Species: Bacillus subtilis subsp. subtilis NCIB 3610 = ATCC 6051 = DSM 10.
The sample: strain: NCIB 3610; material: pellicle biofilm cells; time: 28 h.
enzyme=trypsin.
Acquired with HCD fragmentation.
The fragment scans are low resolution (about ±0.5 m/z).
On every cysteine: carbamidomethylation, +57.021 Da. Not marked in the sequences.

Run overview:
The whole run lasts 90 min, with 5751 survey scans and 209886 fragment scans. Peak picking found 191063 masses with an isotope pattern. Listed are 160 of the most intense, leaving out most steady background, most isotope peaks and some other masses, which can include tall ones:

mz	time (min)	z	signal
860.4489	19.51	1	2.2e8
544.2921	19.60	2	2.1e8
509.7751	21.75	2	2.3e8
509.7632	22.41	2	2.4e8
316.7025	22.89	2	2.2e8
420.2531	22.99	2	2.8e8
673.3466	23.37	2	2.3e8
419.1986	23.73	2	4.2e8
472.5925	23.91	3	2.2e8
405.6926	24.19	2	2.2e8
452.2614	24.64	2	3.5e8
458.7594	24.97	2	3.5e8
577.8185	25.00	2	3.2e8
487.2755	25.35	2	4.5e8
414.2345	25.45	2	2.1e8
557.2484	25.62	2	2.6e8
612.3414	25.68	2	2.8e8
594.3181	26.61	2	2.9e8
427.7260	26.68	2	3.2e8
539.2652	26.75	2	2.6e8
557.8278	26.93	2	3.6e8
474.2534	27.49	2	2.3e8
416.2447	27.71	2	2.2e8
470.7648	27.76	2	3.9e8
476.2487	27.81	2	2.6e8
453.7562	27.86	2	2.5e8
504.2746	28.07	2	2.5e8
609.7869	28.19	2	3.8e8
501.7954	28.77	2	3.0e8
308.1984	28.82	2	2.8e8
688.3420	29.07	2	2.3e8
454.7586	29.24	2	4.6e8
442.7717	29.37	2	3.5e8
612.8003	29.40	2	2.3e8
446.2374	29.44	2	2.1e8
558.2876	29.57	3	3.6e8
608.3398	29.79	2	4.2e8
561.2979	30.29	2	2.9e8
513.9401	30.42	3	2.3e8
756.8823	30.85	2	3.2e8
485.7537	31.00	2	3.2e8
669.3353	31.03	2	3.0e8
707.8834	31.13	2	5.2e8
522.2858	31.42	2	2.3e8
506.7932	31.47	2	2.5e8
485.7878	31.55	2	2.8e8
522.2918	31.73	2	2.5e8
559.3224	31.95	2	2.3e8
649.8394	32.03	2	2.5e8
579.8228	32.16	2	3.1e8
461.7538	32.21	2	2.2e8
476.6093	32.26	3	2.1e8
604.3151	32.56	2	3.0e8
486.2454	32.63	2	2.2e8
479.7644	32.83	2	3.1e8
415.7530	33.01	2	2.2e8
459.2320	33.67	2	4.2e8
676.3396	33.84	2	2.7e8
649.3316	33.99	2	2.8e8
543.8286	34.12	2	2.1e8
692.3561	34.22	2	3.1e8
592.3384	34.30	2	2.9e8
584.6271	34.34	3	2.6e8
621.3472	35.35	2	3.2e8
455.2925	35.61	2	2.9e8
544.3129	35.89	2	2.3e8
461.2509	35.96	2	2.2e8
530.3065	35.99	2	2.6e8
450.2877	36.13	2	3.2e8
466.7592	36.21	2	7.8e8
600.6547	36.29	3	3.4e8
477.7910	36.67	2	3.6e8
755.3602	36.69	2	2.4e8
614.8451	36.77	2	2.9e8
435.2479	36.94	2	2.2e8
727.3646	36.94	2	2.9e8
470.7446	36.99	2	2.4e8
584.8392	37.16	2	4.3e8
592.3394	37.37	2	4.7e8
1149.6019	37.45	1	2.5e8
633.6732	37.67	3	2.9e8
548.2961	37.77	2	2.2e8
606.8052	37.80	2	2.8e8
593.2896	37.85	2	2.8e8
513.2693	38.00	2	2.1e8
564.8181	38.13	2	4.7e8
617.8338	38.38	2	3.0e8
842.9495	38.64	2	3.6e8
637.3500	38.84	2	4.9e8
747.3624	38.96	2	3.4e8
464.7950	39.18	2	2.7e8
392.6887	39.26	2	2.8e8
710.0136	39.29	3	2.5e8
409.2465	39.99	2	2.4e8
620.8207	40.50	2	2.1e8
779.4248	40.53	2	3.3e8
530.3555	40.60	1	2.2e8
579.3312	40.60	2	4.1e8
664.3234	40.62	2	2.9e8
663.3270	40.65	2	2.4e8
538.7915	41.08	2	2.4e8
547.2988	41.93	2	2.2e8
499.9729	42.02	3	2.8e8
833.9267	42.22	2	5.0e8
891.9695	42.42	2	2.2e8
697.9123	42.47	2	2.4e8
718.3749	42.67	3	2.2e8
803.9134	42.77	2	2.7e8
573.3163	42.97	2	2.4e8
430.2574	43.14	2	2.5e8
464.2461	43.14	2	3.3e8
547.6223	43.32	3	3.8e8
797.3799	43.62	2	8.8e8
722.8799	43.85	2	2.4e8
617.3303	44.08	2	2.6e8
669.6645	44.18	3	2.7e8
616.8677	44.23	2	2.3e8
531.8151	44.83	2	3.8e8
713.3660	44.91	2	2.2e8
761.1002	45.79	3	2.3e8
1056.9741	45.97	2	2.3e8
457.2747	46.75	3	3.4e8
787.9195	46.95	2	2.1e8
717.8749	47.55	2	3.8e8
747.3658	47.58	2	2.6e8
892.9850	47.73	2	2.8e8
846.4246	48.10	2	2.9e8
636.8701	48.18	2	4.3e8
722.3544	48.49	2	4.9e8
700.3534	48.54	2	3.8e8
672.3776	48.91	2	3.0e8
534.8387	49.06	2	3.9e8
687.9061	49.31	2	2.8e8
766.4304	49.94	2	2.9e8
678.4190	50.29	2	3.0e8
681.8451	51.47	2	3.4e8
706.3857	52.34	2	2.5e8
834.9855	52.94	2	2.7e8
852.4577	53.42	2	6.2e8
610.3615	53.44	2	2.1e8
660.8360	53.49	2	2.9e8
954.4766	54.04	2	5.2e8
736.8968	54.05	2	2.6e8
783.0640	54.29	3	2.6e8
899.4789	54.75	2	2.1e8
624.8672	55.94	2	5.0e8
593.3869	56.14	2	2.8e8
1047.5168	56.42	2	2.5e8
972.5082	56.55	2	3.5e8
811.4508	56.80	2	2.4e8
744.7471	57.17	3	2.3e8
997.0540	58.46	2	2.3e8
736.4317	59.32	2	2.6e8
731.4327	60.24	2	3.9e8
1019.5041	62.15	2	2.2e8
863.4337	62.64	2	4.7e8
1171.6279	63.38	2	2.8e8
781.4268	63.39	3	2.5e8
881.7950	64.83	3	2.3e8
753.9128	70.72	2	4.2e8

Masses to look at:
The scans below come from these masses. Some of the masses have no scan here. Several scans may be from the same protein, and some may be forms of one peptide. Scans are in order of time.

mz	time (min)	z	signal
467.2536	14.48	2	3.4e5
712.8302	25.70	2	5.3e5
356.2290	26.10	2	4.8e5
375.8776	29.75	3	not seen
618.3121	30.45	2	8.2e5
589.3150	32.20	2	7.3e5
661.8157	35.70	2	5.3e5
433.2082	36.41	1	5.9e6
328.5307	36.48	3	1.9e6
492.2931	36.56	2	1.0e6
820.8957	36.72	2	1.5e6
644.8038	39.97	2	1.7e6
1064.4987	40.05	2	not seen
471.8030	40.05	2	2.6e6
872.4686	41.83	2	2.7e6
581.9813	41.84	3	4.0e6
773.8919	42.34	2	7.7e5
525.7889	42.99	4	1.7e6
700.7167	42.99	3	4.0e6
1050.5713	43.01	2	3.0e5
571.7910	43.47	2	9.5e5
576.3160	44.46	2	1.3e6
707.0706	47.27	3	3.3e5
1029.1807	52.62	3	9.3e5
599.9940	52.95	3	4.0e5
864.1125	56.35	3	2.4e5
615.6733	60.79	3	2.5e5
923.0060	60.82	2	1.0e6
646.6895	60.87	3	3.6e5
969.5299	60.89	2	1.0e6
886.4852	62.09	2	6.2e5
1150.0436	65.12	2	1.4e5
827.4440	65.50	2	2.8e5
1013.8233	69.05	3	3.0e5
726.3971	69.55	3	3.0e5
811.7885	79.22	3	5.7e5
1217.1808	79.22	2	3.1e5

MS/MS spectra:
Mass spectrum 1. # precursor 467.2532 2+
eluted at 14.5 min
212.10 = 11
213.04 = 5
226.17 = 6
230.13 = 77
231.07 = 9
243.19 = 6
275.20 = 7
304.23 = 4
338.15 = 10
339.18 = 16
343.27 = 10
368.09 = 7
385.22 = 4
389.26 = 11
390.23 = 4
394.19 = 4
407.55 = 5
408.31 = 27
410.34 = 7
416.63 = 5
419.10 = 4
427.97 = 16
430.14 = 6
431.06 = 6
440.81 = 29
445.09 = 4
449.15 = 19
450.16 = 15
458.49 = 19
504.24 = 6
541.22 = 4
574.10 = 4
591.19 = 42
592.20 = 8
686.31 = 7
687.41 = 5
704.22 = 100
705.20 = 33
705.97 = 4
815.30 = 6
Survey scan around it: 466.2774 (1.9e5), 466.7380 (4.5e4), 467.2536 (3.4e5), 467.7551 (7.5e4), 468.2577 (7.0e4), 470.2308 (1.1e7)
Proposed peptides: {"TQLSDNKK": "99%"}
Ion assignments:
212.10: b2-H2O
230.13: b2
275.20: y2
343.27: b3
389.26: y3
390.23: y3 isotope
430.14: b4
458.49: p-H2O++
504.24: y4
591.19: y5
592.20: y5 isotope
686.31: y6-H2O
704.22: y6
705.20: y6 isotope

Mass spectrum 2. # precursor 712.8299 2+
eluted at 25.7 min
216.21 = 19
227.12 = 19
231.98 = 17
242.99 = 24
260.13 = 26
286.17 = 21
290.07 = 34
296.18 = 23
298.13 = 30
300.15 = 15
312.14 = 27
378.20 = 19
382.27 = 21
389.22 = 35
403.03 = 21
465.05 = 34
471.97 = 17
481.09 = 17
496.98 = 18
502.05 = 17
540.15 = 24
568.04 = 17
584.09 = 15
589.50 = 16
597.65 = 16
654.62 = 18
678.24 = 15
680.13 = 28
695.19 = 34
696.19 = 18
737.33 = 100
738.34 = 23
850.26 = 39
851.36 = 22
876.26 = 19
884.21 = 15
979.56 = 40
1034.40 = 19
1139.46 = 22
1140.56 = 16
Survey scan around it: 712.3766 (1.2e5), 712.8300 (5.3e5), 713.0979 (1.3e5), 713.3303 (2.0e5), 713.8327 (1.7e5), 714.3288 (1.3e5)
Proposed peptides: {"SVVCEIGTNSCAK": "99%"}
Ion assignments:
286.17: b3
378.20: y3
465.05: y4
680.13: y6
737.33: y7
738.34: y7 isotope
850.26: y8
851.36: y8 isotope
979.56: y9
1139.46: y10
1140.56: y10 isotope

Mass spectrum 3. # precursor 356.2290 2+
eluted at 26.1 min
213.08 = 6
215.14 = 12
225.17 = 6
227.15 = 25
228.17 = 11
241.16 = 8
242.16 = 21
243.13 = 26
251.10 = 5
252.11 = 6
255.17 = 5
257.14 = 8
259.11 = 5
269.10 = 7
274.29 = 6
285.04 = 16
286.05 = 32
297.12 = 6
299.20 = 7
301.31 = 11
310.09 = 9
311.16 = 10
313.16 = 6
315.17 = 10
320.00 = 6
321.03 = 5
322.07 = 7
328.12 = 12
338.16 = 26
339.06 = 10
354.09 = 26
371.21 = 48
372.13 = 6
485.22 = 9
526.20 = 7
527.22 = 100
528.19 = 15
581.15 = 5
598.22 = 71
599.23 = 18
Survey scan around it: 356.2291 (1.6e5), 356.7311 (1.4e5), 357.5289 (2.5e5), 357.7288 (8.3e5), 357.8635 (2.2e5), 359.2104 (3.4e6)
Proposed peptides: {"LAGVPVR": "80%"}
Ion assignments:
242.16: b3
257.14: y2-NH3
274.29: y2
313.16: a4
354.09: y3-NH3
371.21: y3
372.13: y3 isotope
527.22: y5
528.19: y5 isotope
598.22: y6
599.23: y6 isotope

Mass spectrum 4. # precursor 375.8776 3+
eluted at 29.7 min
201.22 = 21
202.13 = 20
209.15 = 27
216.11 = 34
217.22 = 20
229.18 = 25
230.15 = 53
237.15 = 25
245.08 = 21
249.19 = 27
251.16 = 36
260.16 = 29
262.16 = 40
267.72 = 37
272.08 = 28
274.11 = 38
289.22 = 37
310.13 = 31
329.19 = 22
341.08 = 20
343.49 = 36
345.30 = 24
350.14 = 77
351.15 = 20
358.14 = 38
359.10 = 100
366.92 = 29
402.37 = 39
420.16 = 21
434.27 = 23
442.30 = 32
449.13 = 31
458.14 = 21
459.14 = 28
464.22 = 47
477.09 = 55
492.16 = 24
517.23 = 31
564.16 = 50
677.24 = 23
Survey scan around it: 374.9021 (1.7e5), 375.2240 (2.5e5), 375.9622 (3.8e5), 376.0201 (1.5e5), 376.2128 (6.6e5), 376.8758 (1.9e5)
Proposed peptides: {"VLHVLSGMNR": "99%"}
Ion assignments:
272.08: y2-NH3
289.22: y2
350.14: b3
351.15: b3 isotope
420.16: y3
449.13: b4
459.14: y4-H2O
477.09: y4
564.16: y5
677.24: y6

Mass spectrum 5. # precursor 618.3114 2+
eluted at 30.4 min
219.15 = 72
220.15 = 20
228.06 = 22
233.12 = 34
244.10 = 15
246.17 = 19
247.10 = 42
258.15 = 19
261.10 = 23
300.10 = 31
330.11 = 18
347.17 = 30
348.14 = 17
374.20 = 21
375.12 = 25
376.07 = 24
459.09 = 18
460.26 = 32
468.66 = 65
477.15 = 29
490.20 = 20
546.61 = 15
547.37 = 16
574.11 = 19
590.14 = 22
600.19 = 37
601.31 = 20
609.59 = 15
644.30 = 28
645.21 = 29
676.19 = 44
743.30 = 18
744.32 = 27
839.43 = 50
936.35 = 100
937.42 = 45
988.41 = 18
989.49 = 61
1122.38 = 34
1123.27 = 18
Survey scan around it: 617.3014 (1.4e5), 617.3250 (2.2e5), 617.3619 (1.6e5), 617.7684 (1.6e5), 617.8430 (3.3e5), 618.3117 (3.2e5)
Proposed peptides: {"IGEPYSEIAEK": "99%"}
Ion assignments:
258.15: y2-H2O
300.10: b3
347.17: y3
460.26: y4
468.66: y8++
609.59: p-H2O++
676.19: y6
839.43: y7
936.35: y8
937.42: y8 isotope
1122.38: y10
1123.27: y10 isotope

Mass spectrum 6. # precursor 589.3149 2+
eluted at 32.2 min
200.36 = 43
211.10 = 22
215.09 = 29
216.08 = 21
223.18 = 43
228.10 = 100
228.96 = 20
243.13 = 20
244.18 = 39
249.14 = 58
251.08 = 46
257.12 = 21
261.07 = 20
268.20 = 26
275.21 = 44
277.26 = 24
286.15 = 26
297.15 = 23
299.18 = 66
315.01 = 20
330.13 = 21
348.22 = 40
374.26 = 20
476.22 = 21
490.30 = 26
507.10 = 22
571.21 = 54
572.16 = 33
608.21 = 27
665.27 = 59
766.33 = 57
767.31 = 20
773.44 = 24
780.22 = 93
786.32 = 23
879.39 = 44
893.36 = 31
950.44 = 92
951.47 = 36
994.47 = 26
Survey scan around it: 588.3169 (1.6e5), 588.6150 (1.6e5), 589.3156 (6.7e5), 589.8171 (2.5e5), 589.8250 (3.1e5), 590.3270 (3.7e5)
Proposed peptides: {"NIALTGPYGSGK": "99%"}
Ion assignments:
211.10: b2-NH3
228.10: b2
299.18: b3
330.13: y4-H2O
348.22: y4
476.22: y10++
608.21: y6
665.27: y7
766.33: y8
767.31: y8 isotope
879.39: y9
950.44: y10
951.47: y10 isotope

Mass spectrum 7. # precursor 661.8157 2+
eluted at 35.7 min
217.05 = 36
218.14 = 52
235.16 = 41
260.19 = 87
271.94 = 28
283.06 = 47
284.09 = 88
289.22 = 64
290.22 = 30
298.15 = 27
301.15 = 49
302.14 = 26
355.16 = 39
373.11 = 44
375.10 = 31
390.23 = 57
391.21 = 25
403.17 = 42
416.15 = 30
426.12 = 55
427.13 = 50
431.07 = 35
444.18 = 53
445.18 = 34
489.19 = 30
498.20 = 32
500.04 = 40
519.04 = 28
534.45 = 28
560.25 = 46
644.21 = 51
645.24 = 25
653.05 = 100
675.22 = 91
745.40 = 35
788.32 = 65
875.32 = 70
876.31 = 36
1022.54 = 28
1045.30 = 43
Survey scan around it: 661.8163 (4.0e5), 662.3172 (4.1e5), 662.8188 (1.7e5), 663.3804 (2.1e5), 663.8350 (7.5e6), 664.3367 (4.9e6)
Proposed peptides: {"QGDFSLDANDIK": "99%"}
Ion assignments:
260.19: y2
283.06: b3-H2O
284.09: b3-NH3
301.15: b3
375.10: y3
431.07: b4-NH3
489.19: y4
560.25: y5
653.05: p-H2O++
675.22: y6
788.32: y7
875.32: y8
876.31: y8 isotope
1022.54: y9

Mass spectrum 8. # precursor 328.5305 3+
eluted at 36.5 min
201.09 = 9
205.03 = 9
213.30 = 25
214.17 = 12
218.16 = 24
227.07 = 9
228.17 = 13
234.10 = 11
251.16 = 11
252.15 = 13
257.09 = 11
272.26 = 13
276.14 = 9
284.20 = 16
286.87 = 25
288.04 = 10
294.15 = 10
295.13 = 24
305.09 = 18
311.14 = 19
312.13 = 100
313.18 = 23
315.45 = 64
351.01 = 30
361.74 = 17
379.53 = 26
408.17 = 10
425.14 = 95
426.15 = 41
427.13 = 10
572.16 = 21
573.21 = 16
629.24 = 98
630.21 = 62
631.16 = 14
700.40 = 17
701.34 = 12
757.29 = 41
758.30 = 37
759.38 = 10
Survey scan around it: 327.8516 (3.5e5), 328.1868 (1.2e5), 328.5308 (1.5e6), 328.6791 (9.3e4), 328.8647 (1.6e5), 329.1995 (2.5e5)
Proposed peptides: {"LLGAGFLHR": "99%"}
Ion assignments:
227.07: b2
284.20: b3
286.87: y4++
312.13: y2
315.45: y5++
351.01: y6++
408.17: y3-NH3
425.14: y3
572.16: y4
629.24: y5
700.40: y6
757.29: y7

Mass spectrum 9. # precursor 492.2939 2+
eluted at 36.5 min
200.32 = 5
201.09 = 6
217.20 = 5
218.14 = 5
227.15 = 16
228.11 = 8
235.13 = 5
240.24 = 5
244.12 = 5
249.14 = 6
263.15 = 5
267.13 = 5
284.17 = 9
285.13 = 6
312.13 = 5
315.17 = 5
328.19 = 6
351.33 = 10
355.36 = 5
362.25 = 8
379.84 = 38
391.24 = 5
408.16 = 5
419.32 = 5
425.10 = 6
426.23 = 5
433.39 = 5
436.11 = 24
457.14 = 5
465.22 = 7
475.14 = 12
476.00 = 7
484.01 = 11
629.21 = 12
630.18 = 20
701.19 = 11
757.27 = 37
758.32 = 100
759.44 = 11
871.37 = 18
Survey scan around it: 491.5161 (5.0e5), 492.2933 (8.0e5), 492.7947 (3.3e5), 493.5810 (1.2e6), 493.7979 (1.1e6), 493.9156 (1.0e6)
Same neutral mass as scan 8, at another charge and at about the same time. Shared peaks include that scan's b2, b3, y2, y3, y5, y5++ and y7.
Proposed peptides: {"LLGAGFLHR": "99%"}
Ion assignments:
227.15: b2
284.17: b3
312.13: y2
315.17: y5++
408.16: y3-NH3
425.10: y3
436.11: y8++
484.01: p-NH3++
629.21: y5
757.27: y7

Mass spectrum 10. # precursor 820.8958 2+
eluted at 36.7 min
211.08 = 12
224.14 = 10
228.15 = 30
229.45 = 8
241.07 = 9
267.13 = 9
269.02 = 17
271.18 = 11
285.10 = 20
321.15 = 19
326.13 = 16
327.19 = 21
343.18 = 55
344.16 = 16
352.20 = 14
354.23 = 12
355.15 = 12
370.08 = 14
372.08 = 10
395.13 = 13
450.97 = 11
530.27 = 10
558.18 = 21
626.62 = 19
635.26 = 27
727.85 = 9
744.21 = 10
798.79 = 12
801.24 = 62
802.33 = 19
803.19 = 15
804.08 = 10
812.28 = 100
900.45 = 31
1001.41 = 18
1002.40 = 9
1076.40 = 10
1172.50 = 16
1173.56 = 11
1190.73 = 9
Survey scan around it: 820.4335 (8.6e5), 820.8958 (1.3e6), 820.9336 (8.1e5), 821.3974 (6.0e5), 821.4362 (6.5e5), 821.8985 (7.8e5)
Proposed peptides: {"LNGSPGNTVGWYGYR": "99%"}
Ion assignments:
211.08: b2-NH3
228.15: b2
267.13: b3-H2O
285.10: b3
321.15: y2-NH3
354.23: b4-H2O
372.08: b4
395.13: y3
558.18: y4
635.26: y11++
744.21: y5
801.24: y6
802.33: y6 isotope
812.28: p-H2O++
900.45: y7
1001.41: y8
1002.40: y8 isotope
1172.50: y10
1173.56: y10 isotope

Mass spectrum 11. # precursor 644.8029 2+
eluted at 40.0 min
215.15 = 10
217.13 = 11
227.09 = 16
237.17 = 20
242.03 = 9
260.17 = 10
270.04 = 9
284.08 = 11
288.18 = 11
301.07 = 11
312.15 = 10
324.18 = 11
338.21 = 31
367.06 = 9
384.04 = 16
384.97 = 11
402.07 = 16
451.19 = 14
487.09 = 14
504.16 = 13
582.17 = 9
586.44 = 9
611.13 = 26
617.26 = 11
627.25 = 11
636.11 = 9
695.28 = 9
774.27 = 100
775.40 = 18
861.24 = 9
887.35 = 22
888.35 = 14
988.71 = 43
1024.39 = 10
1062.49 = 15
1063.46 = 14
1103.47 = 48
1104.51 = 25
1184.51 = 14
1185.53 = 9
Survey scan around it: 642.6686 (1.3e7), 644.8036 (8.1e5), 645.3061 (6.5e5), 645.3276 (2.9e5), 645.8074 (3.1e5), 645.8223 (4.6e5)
Proposed peptides: {"NADTIYCYLR": "99%"}
Ion assignments:
270.04: y2-H2O
284.08: b3-NH3
288.18: y2
301.07: b3
384.04: b4-H2O
402.07: b4
451.19: y3
611.13: y4
774.27: y5
775.40: y5 isotope
887.35: y6
888.35: y6 isotope
1103.47: y8
1104.51: y8 isotope

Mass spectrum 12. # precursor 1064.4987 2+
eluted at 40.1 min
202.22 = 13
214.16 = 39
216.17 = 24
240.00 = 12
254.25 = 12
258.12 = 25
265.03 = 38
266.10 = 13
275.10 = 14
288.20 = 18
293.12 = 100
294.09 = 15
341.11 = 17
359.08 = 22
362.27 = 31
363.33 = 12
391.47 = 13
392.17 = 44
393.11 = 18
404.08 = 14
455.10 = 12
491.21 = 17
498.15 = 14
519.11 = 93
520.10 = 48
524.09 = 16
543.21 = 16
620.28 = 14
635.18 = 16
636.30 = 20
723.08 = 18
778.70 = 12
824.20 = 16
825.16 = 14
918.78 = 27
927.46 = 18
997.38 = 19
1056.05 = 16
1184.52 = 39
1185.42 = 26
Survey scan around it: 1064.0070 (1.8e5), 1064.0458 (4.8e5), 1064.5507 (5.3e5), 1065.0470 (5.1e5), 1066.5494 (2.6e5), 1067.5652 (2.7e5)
Proposed peptides: {"TTNSSSPVGLSSSVTGFPCDK": "90%"}
Ion assignments:
404.08: b4
491.21: b5
519.11: y4
723.08: y6
824.20: y7
927.46: b10-NH3
1184.52: y11
1185.42: y11 isotope

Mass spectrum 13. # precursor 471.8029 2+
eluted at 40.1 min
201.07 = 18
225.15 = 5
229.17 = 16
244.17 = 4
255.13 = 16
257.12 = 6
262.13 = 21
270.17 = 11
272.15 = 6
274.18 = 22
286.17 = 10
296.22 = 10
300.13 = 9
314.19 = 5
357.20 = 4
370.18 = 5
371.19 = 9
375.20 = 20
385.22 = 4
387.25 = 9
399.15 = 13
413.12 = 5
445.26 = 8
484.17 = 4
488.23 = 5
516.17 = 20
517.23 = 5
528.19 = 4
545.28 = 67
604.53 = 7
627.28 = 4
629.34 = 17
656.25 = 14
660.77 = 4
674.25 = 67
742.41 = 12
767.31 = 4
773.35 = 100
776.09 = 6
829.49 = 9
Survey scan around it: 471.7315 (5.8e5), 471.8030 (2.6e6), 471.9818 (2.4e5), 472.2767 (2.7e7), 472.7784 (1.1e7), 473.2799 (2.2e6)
Proposed peptides: {"LSLLAGQIK": "90%"}
Ion assignments:
201.07: b2
286.17: a3
296.22: b3-H2O
314.19: b3
370.18: y3-H2O
371.19: y3-NH3
445.26: y4
516.17: y5
517.23: y5 isotope
629.34: y6
742.41: y7
829.49: y8

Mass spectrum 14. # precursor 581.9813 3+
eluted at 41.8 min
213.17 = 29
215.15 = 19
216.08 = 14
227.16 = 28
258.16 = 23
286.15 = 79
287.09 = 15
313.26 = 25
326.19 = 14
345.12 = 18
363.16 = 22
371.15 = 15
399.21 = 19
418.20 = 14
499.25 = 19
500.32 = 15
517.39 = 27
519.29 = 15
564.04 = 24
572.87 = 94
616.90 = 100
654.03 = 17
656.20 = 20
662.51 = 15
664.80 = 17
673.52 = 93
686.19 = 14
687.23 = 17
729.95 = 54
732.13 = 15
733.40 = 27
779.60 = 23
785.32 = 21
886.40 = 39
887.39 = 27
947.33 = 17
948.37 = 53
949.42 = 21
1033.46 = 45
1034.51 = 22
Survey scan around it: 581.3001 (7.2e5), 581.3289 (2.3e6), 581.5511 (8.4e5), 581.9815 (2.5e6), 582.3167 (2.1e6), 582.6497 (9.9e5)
Proposed peptides: {"GEVIIAQFTEHTSAIK": "99%"}
Ion assignments:
258.16: a3
286.15: b3
313.26: y3-H2O
371.15: a4
399.21: b4
418.20: y4
517.39: y9++
519.29: y5
616.90: y11++
656.20: y6
673.52: y12++
729.95: y13++
779.60: y14++
785.32: y7
886.40: y8
887.39: y8 isotope
1033.46: y9
1034.51: y9 isotope

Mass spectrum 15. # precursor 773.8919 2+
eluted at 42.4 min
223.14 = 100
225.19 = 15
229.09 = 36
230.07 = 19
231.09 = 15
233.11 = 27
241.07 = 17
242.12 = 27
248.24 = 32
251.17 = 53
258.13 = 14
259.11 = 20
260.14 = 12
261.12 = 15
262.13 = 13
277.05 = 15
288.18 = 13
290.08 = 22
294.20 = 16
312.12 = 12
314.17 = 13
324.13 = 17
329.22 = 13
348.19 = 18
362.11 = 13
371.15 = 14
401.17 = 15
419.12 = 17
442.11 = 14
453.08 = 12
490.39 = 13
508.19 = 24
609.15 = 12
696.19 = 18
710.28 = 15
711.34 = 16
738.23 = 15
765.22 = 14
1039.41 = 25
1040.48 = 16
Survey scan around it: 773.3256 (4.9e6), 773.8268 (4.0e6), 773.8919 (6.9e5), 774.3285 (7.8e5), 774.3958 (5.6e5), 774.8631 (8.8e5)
Proposed peptides: {"HIDNESITEFLTK": "99%"}
Ion assignments:
223.14: a2
233.11: b2-H2O
248.24: y2
251.17: b2
348.19: b3-H2O
508.19: y4
609.15: b5
696.19: b6
738.23: y6
1039.41: b9
1040.48: b9 isotope

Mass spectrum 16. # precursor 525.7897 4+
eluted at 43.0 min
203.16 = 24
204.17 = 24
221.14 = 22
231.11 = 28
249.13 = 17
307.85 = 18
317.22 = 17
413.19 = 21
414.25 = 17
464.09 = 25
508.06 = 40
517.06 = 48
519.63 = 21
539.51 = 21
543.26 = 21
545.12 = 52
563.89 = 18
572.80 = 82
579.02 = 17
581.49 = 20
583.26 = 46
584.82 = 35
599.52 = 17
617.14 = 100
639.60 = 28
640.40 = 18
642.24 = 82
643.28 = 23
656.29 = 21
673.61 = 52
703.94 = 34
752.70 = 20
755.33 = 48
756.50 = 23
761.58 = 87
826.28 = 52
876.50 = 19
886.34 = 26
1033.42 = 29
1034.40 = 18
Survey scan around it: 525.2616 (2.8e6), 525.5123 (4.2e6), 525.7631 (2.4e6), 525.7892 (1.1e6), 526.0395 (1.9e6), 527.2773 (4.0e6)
Against scan 14, this peptide measures about 356.21 Da heavier. Recurring here: scan 14's y6, y8, y9, y9++, y11++ and y12++. Moved by the same mass: that scan's b3 to 642.24 (b6 here), b4 to 755.33 (b7 here).
Proposed peptides: {"LDKGEVIIAQFTEHTSAIK": "99%"}
Ion assignments:
517.06: y9++
543.26: b5
581.49: y10++
617.14: y11++
642.24: b6
643.28: b6 isotope
656.29: y6
673.61: y12++
755.33: b7
756.50: b7 isotope
876.50: b16-H2O++
886.34: y8
1033.42: y9
1034.40: y9 isotope

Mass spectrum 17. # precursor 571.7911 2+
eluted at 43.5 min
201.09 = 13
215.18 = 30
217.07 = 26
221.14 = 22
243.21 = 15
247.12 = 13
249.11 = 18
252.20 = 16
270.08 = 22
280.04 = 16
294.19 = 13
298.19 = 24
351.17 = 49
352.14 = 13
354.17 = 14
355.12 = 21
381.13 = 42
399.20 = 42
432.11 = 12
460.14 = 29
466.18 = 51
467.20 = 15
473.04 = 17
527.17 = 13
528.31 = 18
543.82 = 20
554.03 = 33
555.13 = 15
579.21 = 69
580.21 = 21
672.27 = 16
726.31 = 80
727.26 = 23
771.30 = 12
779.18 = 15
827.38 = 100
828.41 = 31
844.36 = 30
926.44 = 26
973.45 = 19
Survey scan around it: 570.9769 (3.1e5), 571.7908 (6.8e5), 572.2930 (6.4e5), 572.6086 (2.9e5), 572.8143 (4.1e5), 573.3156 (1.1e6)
Proposed peptides: {"ESVTFIDGFK": "99%"}
Ion assignments:
217.07: b2
294.19: y2
298.19: b3-H2O
351.17: y3
352.14: y3 isotope
399.20: b4-H2O
466.18: y4
467.20: y4 isotope
579.21: y5
580.21: y5 isotope
726.31: y6
727.26: y6 isotope
827.38: y7
828.41: y7 isotope
926.44: y8

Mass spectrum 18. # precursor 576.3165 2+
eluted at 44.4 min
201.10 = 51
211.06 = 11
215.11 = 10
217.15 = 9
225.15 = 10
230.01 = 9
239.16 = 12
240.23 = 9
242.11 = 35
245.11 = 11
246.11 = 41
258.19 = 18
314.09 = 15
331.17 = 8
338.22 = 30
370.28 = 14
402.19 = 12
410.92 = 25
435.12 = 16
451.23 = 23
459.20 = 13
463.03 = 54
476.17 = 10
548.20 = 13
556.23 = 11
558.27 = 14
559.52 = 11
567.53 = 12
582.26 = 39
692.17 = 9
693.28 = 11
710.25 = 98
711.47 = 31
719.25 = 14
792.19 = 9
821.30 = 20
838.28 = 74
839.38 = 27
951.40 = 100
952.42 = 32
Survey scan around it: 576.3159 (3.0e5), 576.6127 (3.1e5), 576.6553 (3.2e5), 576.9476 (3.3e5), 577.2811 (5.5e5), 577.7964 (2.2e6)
Proposed peptides: {"SILQQMIYR": "99%"}
Ion assignments:
201.10: b2
314.09: b3
338.22: y2
451.23: y3
476.17: y7++
567.53: p-H2O++
582.26: y4
693.28: y5-NH3
710.25: y5
821.30: y6-NH3
838.28: y6
839.38: y6 isotope
951.40: y7
952.42: y7 isotope

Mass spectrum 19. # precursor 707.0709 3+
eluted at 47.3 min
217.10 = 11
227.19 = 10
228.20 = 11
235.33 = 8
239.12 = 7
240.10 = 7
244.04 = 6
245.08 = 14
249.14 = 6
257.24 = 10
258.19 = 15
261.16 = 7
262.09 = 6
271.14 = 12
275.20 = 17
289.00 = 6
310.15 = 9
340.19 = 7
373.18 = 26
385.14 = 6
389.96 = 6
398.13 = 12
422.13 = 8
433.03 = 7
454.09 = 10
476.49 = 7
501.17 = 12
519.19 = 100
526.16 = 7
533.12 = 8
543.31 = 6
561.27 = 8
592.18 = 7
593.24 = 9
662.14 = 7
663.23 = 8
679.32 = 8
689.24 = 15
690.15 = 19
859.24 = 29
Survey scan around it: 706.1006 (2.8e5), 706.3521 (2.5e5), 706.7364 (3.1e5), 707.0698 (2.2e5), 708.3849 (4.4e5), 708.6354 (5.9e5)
Proposed peptides: no reliable match

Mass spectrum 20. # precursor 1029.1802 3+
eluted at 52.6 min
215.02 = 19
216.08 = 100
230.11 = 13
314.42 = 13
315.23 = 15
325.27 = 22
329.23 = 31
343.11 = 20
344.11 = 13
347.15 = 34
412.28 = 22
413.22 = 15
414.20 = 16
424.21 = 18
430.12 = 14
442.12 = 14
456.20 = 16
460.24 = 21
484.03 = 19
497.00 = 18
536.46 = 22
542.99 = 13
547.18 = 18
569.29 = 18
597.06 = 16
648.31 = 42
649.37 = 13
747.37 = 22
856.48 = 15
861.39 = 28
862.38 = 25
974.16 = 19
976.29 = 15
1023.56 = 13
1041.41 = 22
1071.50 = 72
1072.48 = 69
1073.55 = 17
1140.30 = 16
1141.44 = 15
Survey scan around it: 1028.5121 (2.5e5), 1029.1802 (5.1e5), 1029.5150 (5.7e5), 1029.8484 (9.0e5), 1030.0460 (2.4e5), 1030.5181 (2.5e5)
Proposed peptides: {"SQLTMTEIHVLSCVGDNEPINVTSIAEK": "90%"}
Ion assignments:
216.08: b2
329.23: b3
347.15: y3
430.12: b4
460.24: y4
536.46: y10++
547.18: y5
648.31: y6
649.37: y6 isotope
747.37: y7
861.39: y8
1041.41: b9
1071.50: y10

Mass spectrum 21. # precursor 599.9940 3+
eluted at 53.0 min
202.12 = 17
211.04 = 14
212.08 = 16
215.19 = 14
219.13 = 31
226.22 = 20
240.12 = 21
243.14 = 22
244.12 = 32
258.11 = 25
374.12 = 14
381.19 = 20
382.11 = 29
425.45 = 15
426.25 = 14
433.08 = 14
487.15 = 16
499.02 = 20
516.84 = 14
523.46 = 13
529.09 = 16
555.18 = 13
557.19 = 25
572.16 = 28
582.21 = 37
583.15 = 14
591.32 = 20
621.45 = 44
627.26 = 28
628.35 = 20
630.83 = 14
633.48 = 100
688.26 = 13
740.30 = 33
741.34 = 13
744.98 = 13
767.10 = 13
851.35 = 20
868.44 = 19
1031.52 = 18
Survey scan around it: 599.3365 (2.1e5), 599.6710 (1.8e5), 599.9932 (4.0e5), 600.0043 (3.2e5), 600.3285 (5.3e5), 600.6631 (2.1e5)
Proposed peptides: {"NQSNLPLYQLFVHPK": "99%"}
Ion assignments:
243.14: b2
244.12: y2
381.19: y3
557.19: b5
621.45: y10++
627.26: y5
740.30: y6
741.34: y6 isotope
868.44: y7
1031.52: y8

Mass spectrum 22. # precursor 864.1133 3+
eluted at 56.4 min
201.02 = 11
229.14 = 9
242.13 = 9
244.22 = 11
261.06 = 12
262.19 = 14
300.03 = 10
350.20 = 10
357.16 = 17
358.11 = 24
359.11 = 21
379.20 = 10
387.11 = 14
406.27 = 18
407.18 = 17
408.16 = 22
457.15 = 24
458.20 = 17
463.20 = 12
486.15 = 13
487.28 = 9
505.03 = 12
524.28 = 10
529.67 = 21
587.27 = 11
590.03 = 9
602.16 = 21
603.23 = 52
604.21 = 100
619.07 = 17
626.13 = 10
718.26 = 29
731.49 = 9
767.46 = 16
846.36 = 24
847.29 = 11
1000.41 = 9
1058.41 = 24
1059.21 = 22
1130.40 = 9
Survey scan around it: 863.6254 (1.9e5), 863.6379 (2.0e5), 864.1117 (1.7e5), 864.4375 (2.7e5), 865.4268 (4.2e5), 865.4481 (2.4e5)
Proposed peptides: {"VHLLPNGIDLELFAPNGQAADEEK": "90%"}
Ion assignments:
350.20: b3
387.11: y3-H2O
463.20: b4
731.49: b7 or b13++
1000.41: b19++
1058.41: y10

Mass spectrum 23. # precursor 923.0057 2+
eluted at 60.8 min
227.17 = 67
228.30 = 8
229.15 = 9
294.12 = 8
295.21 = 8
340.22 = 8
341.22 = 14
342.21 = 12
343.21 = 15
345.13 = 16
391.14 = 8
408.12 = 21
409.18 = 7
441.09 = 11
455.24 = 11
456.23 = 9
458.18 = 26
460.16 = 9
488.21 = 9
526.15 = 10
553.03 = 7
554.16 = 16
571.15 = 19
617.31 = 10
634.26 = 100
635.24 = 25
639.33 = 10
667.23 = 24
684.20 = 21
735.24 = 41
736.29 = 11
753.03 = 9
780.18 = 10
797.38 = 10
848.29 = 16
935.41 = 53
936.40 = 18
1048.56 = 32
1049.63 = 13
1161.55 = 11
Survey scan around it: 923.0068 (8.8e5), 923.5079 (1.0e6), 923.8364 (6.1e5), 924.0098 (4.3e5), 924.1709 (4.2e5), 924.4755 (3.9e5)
Proposed peptides: {"LLIDNDLLSLTPENFK": "99%"}
Ion assignments:
227.17: b2
294.12: y2
340.22: b3
391.14: y3-NH3
408.12: y3
409.18: y3 isotope
455.24: b4
634.26: y5
635.24: y5 isotope
667.23: b6-NH3
684.20: b6
735.24: y6
736.29: y6 isotope
797.38: b7
848.29: y7
935.41: y8
936.40: y8 isotope
1048.56: y9
1049.63: y9 isotope
1161.55: y10

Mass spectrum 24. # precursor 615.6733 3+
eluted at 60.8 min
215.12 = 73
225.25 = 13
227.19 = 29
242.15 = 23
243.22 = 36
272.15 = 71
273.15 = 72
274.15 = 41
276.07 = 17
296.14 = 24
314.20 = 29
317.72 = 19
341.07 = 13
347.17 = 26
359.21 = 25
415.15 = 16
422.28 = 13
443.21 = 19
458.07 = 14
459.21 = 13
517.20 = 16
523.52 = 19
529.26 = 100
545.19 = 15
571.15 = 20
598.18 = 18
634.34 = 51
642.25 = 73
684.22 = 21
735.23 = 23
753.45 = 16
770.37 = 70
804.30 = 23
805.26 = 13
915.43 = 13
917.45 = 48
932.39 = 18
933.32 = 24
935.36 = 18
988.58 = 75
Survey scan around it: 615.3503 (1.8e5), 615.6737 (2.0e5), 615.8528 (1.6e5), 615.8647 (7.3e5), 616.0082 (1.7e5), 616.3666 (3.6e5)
Same neutral mass as scan 23, at another charge and at about the same time. Shared peaks include scan 23's b2, b6, y5, y6 and y8.
Proposed peptides: {"LLIDNDLLSLTPENFK": "90%"}
Ion assignments:
227.19: b2
276.07: y2-H2O
317.72: y5++
634.34: y5
684.22: b6
735.23: y6
753.45: y13++
935.36: y8

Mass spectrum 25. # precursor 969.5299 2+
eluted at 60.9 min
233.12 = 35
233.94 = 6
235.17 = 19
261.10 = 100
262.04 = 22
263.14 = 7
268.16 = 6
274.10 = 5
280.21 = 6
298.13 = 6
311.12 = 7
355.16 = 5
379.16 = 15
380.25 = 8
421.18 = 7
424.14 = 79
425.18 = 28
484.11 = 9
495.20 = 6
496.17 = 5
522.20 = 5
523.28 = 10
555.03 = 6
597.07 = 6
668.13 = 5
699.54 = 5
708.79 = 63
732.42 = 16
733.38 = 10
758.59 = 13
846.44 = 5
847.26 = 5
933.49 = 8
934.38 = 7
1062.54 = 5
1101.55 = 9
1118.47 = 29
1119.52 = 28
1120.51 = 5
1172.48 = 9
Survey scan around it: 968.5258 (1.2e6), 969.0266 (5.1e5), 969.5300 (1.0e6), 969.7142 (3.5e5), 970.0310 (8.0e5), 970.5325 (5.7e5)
Proposed peptides: {"LFYVPSIGQSNPLTFVR": "99%"}
Ion assignments:
233.12: a2
261.10: b2
274.10: y2
421.18: y3
424.14: b3
425.18: b3 isotope
495.20: a4
522.20: y4
523.28: b4
708.79: y13++
732.42: y6
846.44: y7
933.49: y8
1101.55: y10-NH3
1118.47: y10

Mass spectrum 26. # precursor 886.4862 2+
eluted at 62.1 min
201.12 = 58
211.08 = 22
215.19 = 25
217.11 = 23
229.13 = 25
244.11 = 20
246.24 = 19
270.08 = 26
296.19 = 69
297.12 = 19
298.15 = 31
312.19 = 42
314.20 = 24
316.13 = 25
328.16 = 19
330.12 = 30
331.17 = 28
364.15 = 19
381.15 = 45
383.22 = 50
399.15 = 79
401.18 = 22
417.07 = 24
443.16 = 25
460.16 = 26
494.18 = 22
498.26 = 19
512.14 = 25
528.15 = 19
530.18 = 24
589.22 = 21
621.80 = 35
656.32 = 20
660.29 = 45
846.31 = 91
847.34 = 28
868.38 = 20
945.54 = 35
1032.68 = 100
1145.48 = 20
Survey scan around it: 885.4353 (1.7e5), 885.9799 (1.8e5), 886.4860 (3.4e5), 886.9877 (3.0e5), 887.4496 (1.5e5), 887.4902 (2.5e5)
Proposed peptides: {"LSLSEPISVWAETIAR": "99%"}
Ion assignments:
201.12: b2
229.13: y2-NH3
246.24: y2
296.19: b3-H2O
314.20: b3
383.22: b4-H2O
401.18: b4
443.16: y4-NH3
460.16: y4
512.14: b5-H2O
530.18: b5
589.22: y5
621.80: y11++
660.29: y6
846.31: y7
847.34: y7 isotope
945.54: y8
1032.68: y9
1145.48: y10

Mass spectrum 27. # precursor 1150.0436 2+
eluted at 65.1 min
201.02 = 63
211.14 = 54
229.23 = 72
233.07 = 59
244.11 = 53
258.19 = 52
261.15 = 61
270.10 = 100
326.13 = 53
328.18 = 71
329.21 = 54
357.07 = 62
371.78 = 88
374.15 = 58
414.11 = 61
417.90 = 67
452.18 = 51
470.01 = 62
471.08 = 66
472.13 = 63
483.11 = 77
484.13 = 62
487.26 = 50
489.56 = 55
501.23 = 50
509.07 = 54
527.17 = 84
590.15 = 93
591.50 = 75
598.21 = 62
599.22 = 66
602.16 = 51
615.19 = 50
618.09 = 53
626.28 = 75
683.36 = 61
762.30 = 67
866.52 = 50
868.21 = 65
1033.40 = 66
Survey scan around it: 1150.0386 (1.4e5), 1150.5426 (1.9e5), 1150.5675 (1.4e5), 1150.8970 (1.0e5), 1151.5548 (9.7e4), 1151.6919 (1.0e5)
Proposed peptides: {"SGETGLFEVIPWDYDATWGR": "60%"}
Ion assignments:
357.07: b4-H2O
414.11: b5-H2O
417.90: y3
527.17: b6-H2O
590.15: y5
868.21: y7
1033.40: b10

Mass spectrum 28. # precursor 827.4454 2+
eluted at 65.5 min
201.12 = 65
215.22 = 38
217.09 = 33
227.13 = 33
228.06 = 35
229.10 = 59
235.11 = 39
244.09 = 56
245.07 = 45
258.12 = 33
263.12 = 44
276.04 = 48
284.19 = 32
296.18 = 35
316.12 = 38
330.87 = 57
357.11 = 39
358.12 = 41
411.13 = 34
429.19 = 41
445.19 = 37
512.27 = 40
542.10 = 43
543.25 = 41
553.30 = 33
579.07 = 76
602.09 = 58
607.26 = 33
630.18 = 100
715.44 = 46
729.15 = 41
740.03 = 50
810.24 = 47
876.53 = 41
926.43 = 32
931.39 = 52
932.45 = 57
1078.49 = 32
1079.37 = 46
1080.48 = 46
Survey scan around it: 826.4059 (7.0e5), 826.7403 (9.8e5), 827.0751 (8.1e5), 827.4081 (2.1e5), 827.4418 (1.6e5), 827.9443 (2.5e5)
Proposed peptides: {"LSLDFFSELGTLSPK": "99%"}
Ion assignments:
201.12: b2
244.09: y2
296.18: b3-H2O
330.87: y3
358.12: y7++
411.13: b4-H2O
429.19: b4
602.09: y6
715.44: y7
810.24: b7
931.39: y9
1078.49: y10

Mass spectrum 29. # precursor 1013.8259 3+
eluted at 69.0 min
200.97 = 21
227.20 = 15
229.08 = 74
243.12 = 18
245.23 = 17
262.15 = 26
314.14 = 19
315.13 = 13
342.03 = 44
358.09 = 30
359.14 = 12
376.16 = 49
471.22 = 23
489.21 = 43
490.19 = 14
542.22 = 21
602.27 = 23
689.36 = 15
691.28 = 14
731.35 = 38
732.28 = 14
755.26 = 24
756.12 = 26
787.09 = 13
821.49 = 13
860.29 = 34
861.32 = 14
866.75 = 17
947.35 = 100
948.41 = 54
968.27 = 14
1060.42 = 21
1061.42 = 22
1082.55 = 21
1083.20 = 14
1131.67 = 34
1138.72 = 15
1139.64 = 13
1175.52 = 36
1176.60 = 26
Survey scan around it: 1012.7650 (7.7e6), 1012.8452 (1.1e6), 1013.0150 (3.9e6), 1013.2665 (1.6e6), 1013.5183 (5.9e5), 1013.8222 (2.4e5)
Proposed peptides: {"NNIEAFDDKFDEAILEDISEEIINSR": "99%"}
Ion assignments:
200.97: a2
229.08: b2
245.23: y4++
262.15: y2
314.14: a3
342.03: b3
358.09: y3-H2O
376.16: y3
471.22: b4 or y4-H2O
489.21: y4
490.19: y4 isotope
542.22: b5
602.27: y5
689.36: b6
731.35: y6
732.28: y6 isotope
755.26: b13++
860.29: y7
861.32: y7 isotope
947.35: y8
948.41: y8 isotope
1060.42: y9
1061.42: y18++
1175.52: y10
1176.60: y10 isotope

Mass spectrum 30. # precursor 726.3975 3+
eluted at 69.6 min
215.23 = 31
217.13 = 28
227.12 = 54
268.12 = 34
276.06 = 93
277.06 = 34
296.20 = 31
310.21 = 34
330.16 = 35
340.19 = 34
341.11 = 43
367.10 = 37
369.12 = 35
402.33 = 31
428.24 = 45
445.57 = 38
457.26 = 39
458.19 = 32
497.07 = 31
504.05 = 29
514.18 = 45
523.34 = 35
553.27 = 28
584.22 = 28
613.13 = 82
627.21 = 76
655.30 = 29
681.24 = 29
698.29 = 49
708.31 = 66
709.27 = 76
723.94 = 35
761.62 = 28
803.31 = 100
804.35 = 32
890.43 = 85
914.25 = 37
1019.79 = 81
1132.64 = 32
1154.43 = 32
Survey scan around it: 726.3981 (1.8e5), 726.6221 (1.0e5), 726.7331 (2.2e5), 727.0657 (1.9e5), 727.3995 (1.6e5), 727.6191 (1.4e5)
Proposed peptides: {"ITNELLTFLLESPTTLDTR": "99%"}
Ion assignments:
215.23: b2
276.06: y2
402.33: y7++
504.05: y4
523.34: b9++
553.27: b5-H2O
803.31: y7
804.35: y7 isotope
890.43: y8
1132.64: y10

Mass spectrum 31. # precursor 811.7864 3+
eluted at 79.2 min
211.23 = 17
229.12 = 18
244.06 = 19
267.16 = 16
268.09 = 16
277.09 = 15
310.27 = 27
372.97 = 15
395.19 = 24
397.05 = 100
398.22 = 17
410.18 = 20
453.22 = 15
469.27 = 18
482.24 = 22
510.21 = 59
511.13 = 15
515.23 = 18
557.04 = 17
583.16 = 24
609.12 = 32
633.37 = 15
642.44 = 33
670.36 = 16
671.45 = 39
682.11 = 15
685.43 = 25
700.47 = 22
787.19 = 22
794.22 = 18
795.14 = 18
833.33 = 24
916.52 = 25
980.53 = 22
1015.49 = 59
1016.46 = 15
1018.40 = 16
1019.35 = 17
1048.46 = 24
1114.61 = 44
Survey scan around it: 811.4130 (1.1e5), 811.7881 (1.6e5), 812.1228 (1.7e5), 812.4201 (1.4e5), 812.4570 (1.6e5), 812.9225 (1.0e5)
Proposed peptides: {"FFDFIIPVIPIINASNSGDILK": "90%"}
Ion assignments:
267.16: a2
277.09: b2-H2O
410.18: b3
510.21: y10++
557.04: b4
670.36: b5
671.45: y13++
833.33: y8
1018.40: y10

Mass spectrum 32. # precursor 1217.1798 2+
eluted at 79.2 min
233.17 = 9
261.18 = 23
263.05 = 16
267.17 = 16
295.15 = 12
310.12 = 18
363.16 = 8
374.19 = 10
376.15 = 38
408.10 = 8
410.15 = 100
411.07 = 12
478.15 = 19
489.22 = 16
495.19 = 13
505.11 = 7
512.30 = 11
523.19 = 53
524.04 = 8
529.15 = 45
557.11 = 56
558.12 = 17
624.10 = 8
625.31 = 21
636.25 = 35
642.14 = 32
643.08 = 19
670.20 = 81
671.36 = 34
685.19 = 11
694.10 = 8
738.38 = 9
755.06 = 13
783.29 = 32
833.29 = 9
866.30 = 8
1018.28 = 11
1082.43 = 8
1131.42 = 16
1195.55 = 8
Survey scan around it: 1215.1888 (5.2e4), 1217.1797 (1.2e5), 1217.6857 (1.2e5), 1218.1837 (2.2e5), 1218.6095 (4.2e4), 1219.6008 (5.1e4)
Same neutral mass as scan 31, at another charge and at about the same time. The peaks in common include scan 31's b3, b4, b5, y8 and y10.
Proposed peptides: {"FFDFIIPVIPIINASNSGDILK": "90%"}
Ion assignments:
267.17: a2
295.15: b2
410.15: b3
411.07: b3 isotope
529.15: a4
557.11: b4
558.12: b4 isotope
642.14: a5
670.20: b5
671.36: b5 isotope
783.29: b6
833.29: y8
1018.28: y10
1131.42: y11

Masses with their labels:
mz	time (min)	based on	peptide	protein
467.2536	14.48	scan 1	TQLSDNKK	yhjH
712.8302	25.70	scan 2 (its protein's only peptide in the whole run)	SVVCEIGTNSCAK	bdbB (rests on one peptide)
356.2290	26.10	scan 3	LAGVPVR (uncertain)	epsF, if the peptide is right
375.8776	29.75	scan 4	VLHVLSGMNR	epsF
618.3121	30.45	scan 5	IGEPYSEIAEK	yobI
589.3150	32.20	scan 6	NIALTGPYGSGK	yobI
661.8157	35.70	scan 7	QGDFSLDANDIK	yobI
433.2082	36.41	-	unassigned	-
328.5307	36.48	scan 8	LLGAGFLHR	yhjH
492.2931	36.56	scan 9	LLGAGFLHR	yhjH
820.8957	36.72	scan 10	LNGSPGNTVGWYGYR	mpr
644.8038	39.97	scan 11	NADTIYCYLR	yobI
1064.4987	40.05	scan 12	TTNSSSPVGLSSSVTGFPCDK	mpr
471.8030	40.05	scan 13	LSLLAGQIK	yobI
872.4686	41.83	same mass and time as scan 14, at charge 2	GEVIIAQFTEHTSAIK	mtrB
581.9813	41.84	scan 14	GEVIIAQFTEHTSAIK	mtrB
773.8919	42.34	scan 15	HIDNESITEFLTK	yobI
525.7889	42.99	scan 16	LDKGEVIIAQFTEHTSAIK	mtrB
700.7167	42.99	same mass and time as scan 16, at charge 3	LDKGEVIIAQFTEHTSAIK	mtrB
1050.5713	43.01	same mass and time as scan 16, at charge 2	LDKGEVIIAQFTEHTSAIK	mtrB
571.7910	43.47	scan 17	ESVTFIDGFK	yobI
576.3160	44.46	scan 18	SILQQMIYR	yobI
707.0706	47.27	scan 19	unassigned	-
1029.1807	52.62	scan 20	SQLTMTEIHVLSCVGDNEPINVTSIAEK	yhjH
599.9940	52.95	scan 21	NQSNLPLYQLFVHPK	cotH
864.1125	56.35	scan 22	VHLLPNGIDLELFAPNGQAADEEK	epsF
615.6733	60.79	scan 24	LLIDNDLLSLTPENFK	yobI
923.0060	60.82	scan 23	LLIDNDLLSLTPENFK	yobI
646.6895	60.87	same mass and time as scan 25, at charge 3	LFYVPSIGQSNPLTFVR	epsF
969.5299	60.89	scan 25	LFYVPSIGQSNPLTFVR	epsF
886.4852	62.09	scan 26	LSLSEPISVWAETIAR	epsF
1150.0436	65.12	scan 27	SGETGLFEVIPWDYDATWGR (uncertain)	cotH, if the peptide is right
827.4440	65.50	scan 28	LSLDFFSELGTLSPK	cotH
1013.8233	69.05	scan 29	NNIEAFDDKFDEAILEDISEEIINSR	yobI
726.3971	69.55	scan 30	ITNELLTFLLESPTTLDTR	yobI
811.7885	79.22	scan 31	FFDFIIPVIPIINASNSGDILK	yobI
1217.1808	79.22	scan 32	FFDFIIPVIPIINASNSGDILK	yobI

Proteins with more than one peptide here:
- Scans 1, 8, 9 and 20: 3 peptides of Uncharacterized HTH-type transcriptional regulator YhjH (yhjH, Q796S4). These scans cover residues 47-74 and 89-105 of its 175 residues.
- Scans 4, 22, 25 and 26: 4 peptides of Putative glycosyltransferase EpsF (epsF, P71055). These scans cover residues 8-17, 61-77, 172-195 and 325-340 of its 384 residues. Scan 3 may belong here too.
- Scans 5, 6, 7, 11, 13, 15, 17, 18, 23, 24, 29, 30, 31 and 32: 12 peptides of Uncharacterized membrane protein YobI (yobI, O34784). These scans cover residues 60-71, 110-118, 316-337, 500-509, 690-699, 953-978, 1010-1025, 1050-1061 and 1108-1159 of its 1201 residues.
- Scans 10 and 12: 2 peptides of Extracellular metalloprotease (mpr, P39790). These scans cover residues 201-236 of its 313 residues.
- Scans 14 and 16: 2 peptides of Transcription attenuation protein MtrB (mtrB, P19466). These scans cover residues 38-56 of its 75 residues.
- Scans 21 and 28: 2 peptides of Inner spore coat protein H (cotH, Q45535). These scans cover residues 3-17 and 94-108 of its 362 residues. Scan 27 may belong here too.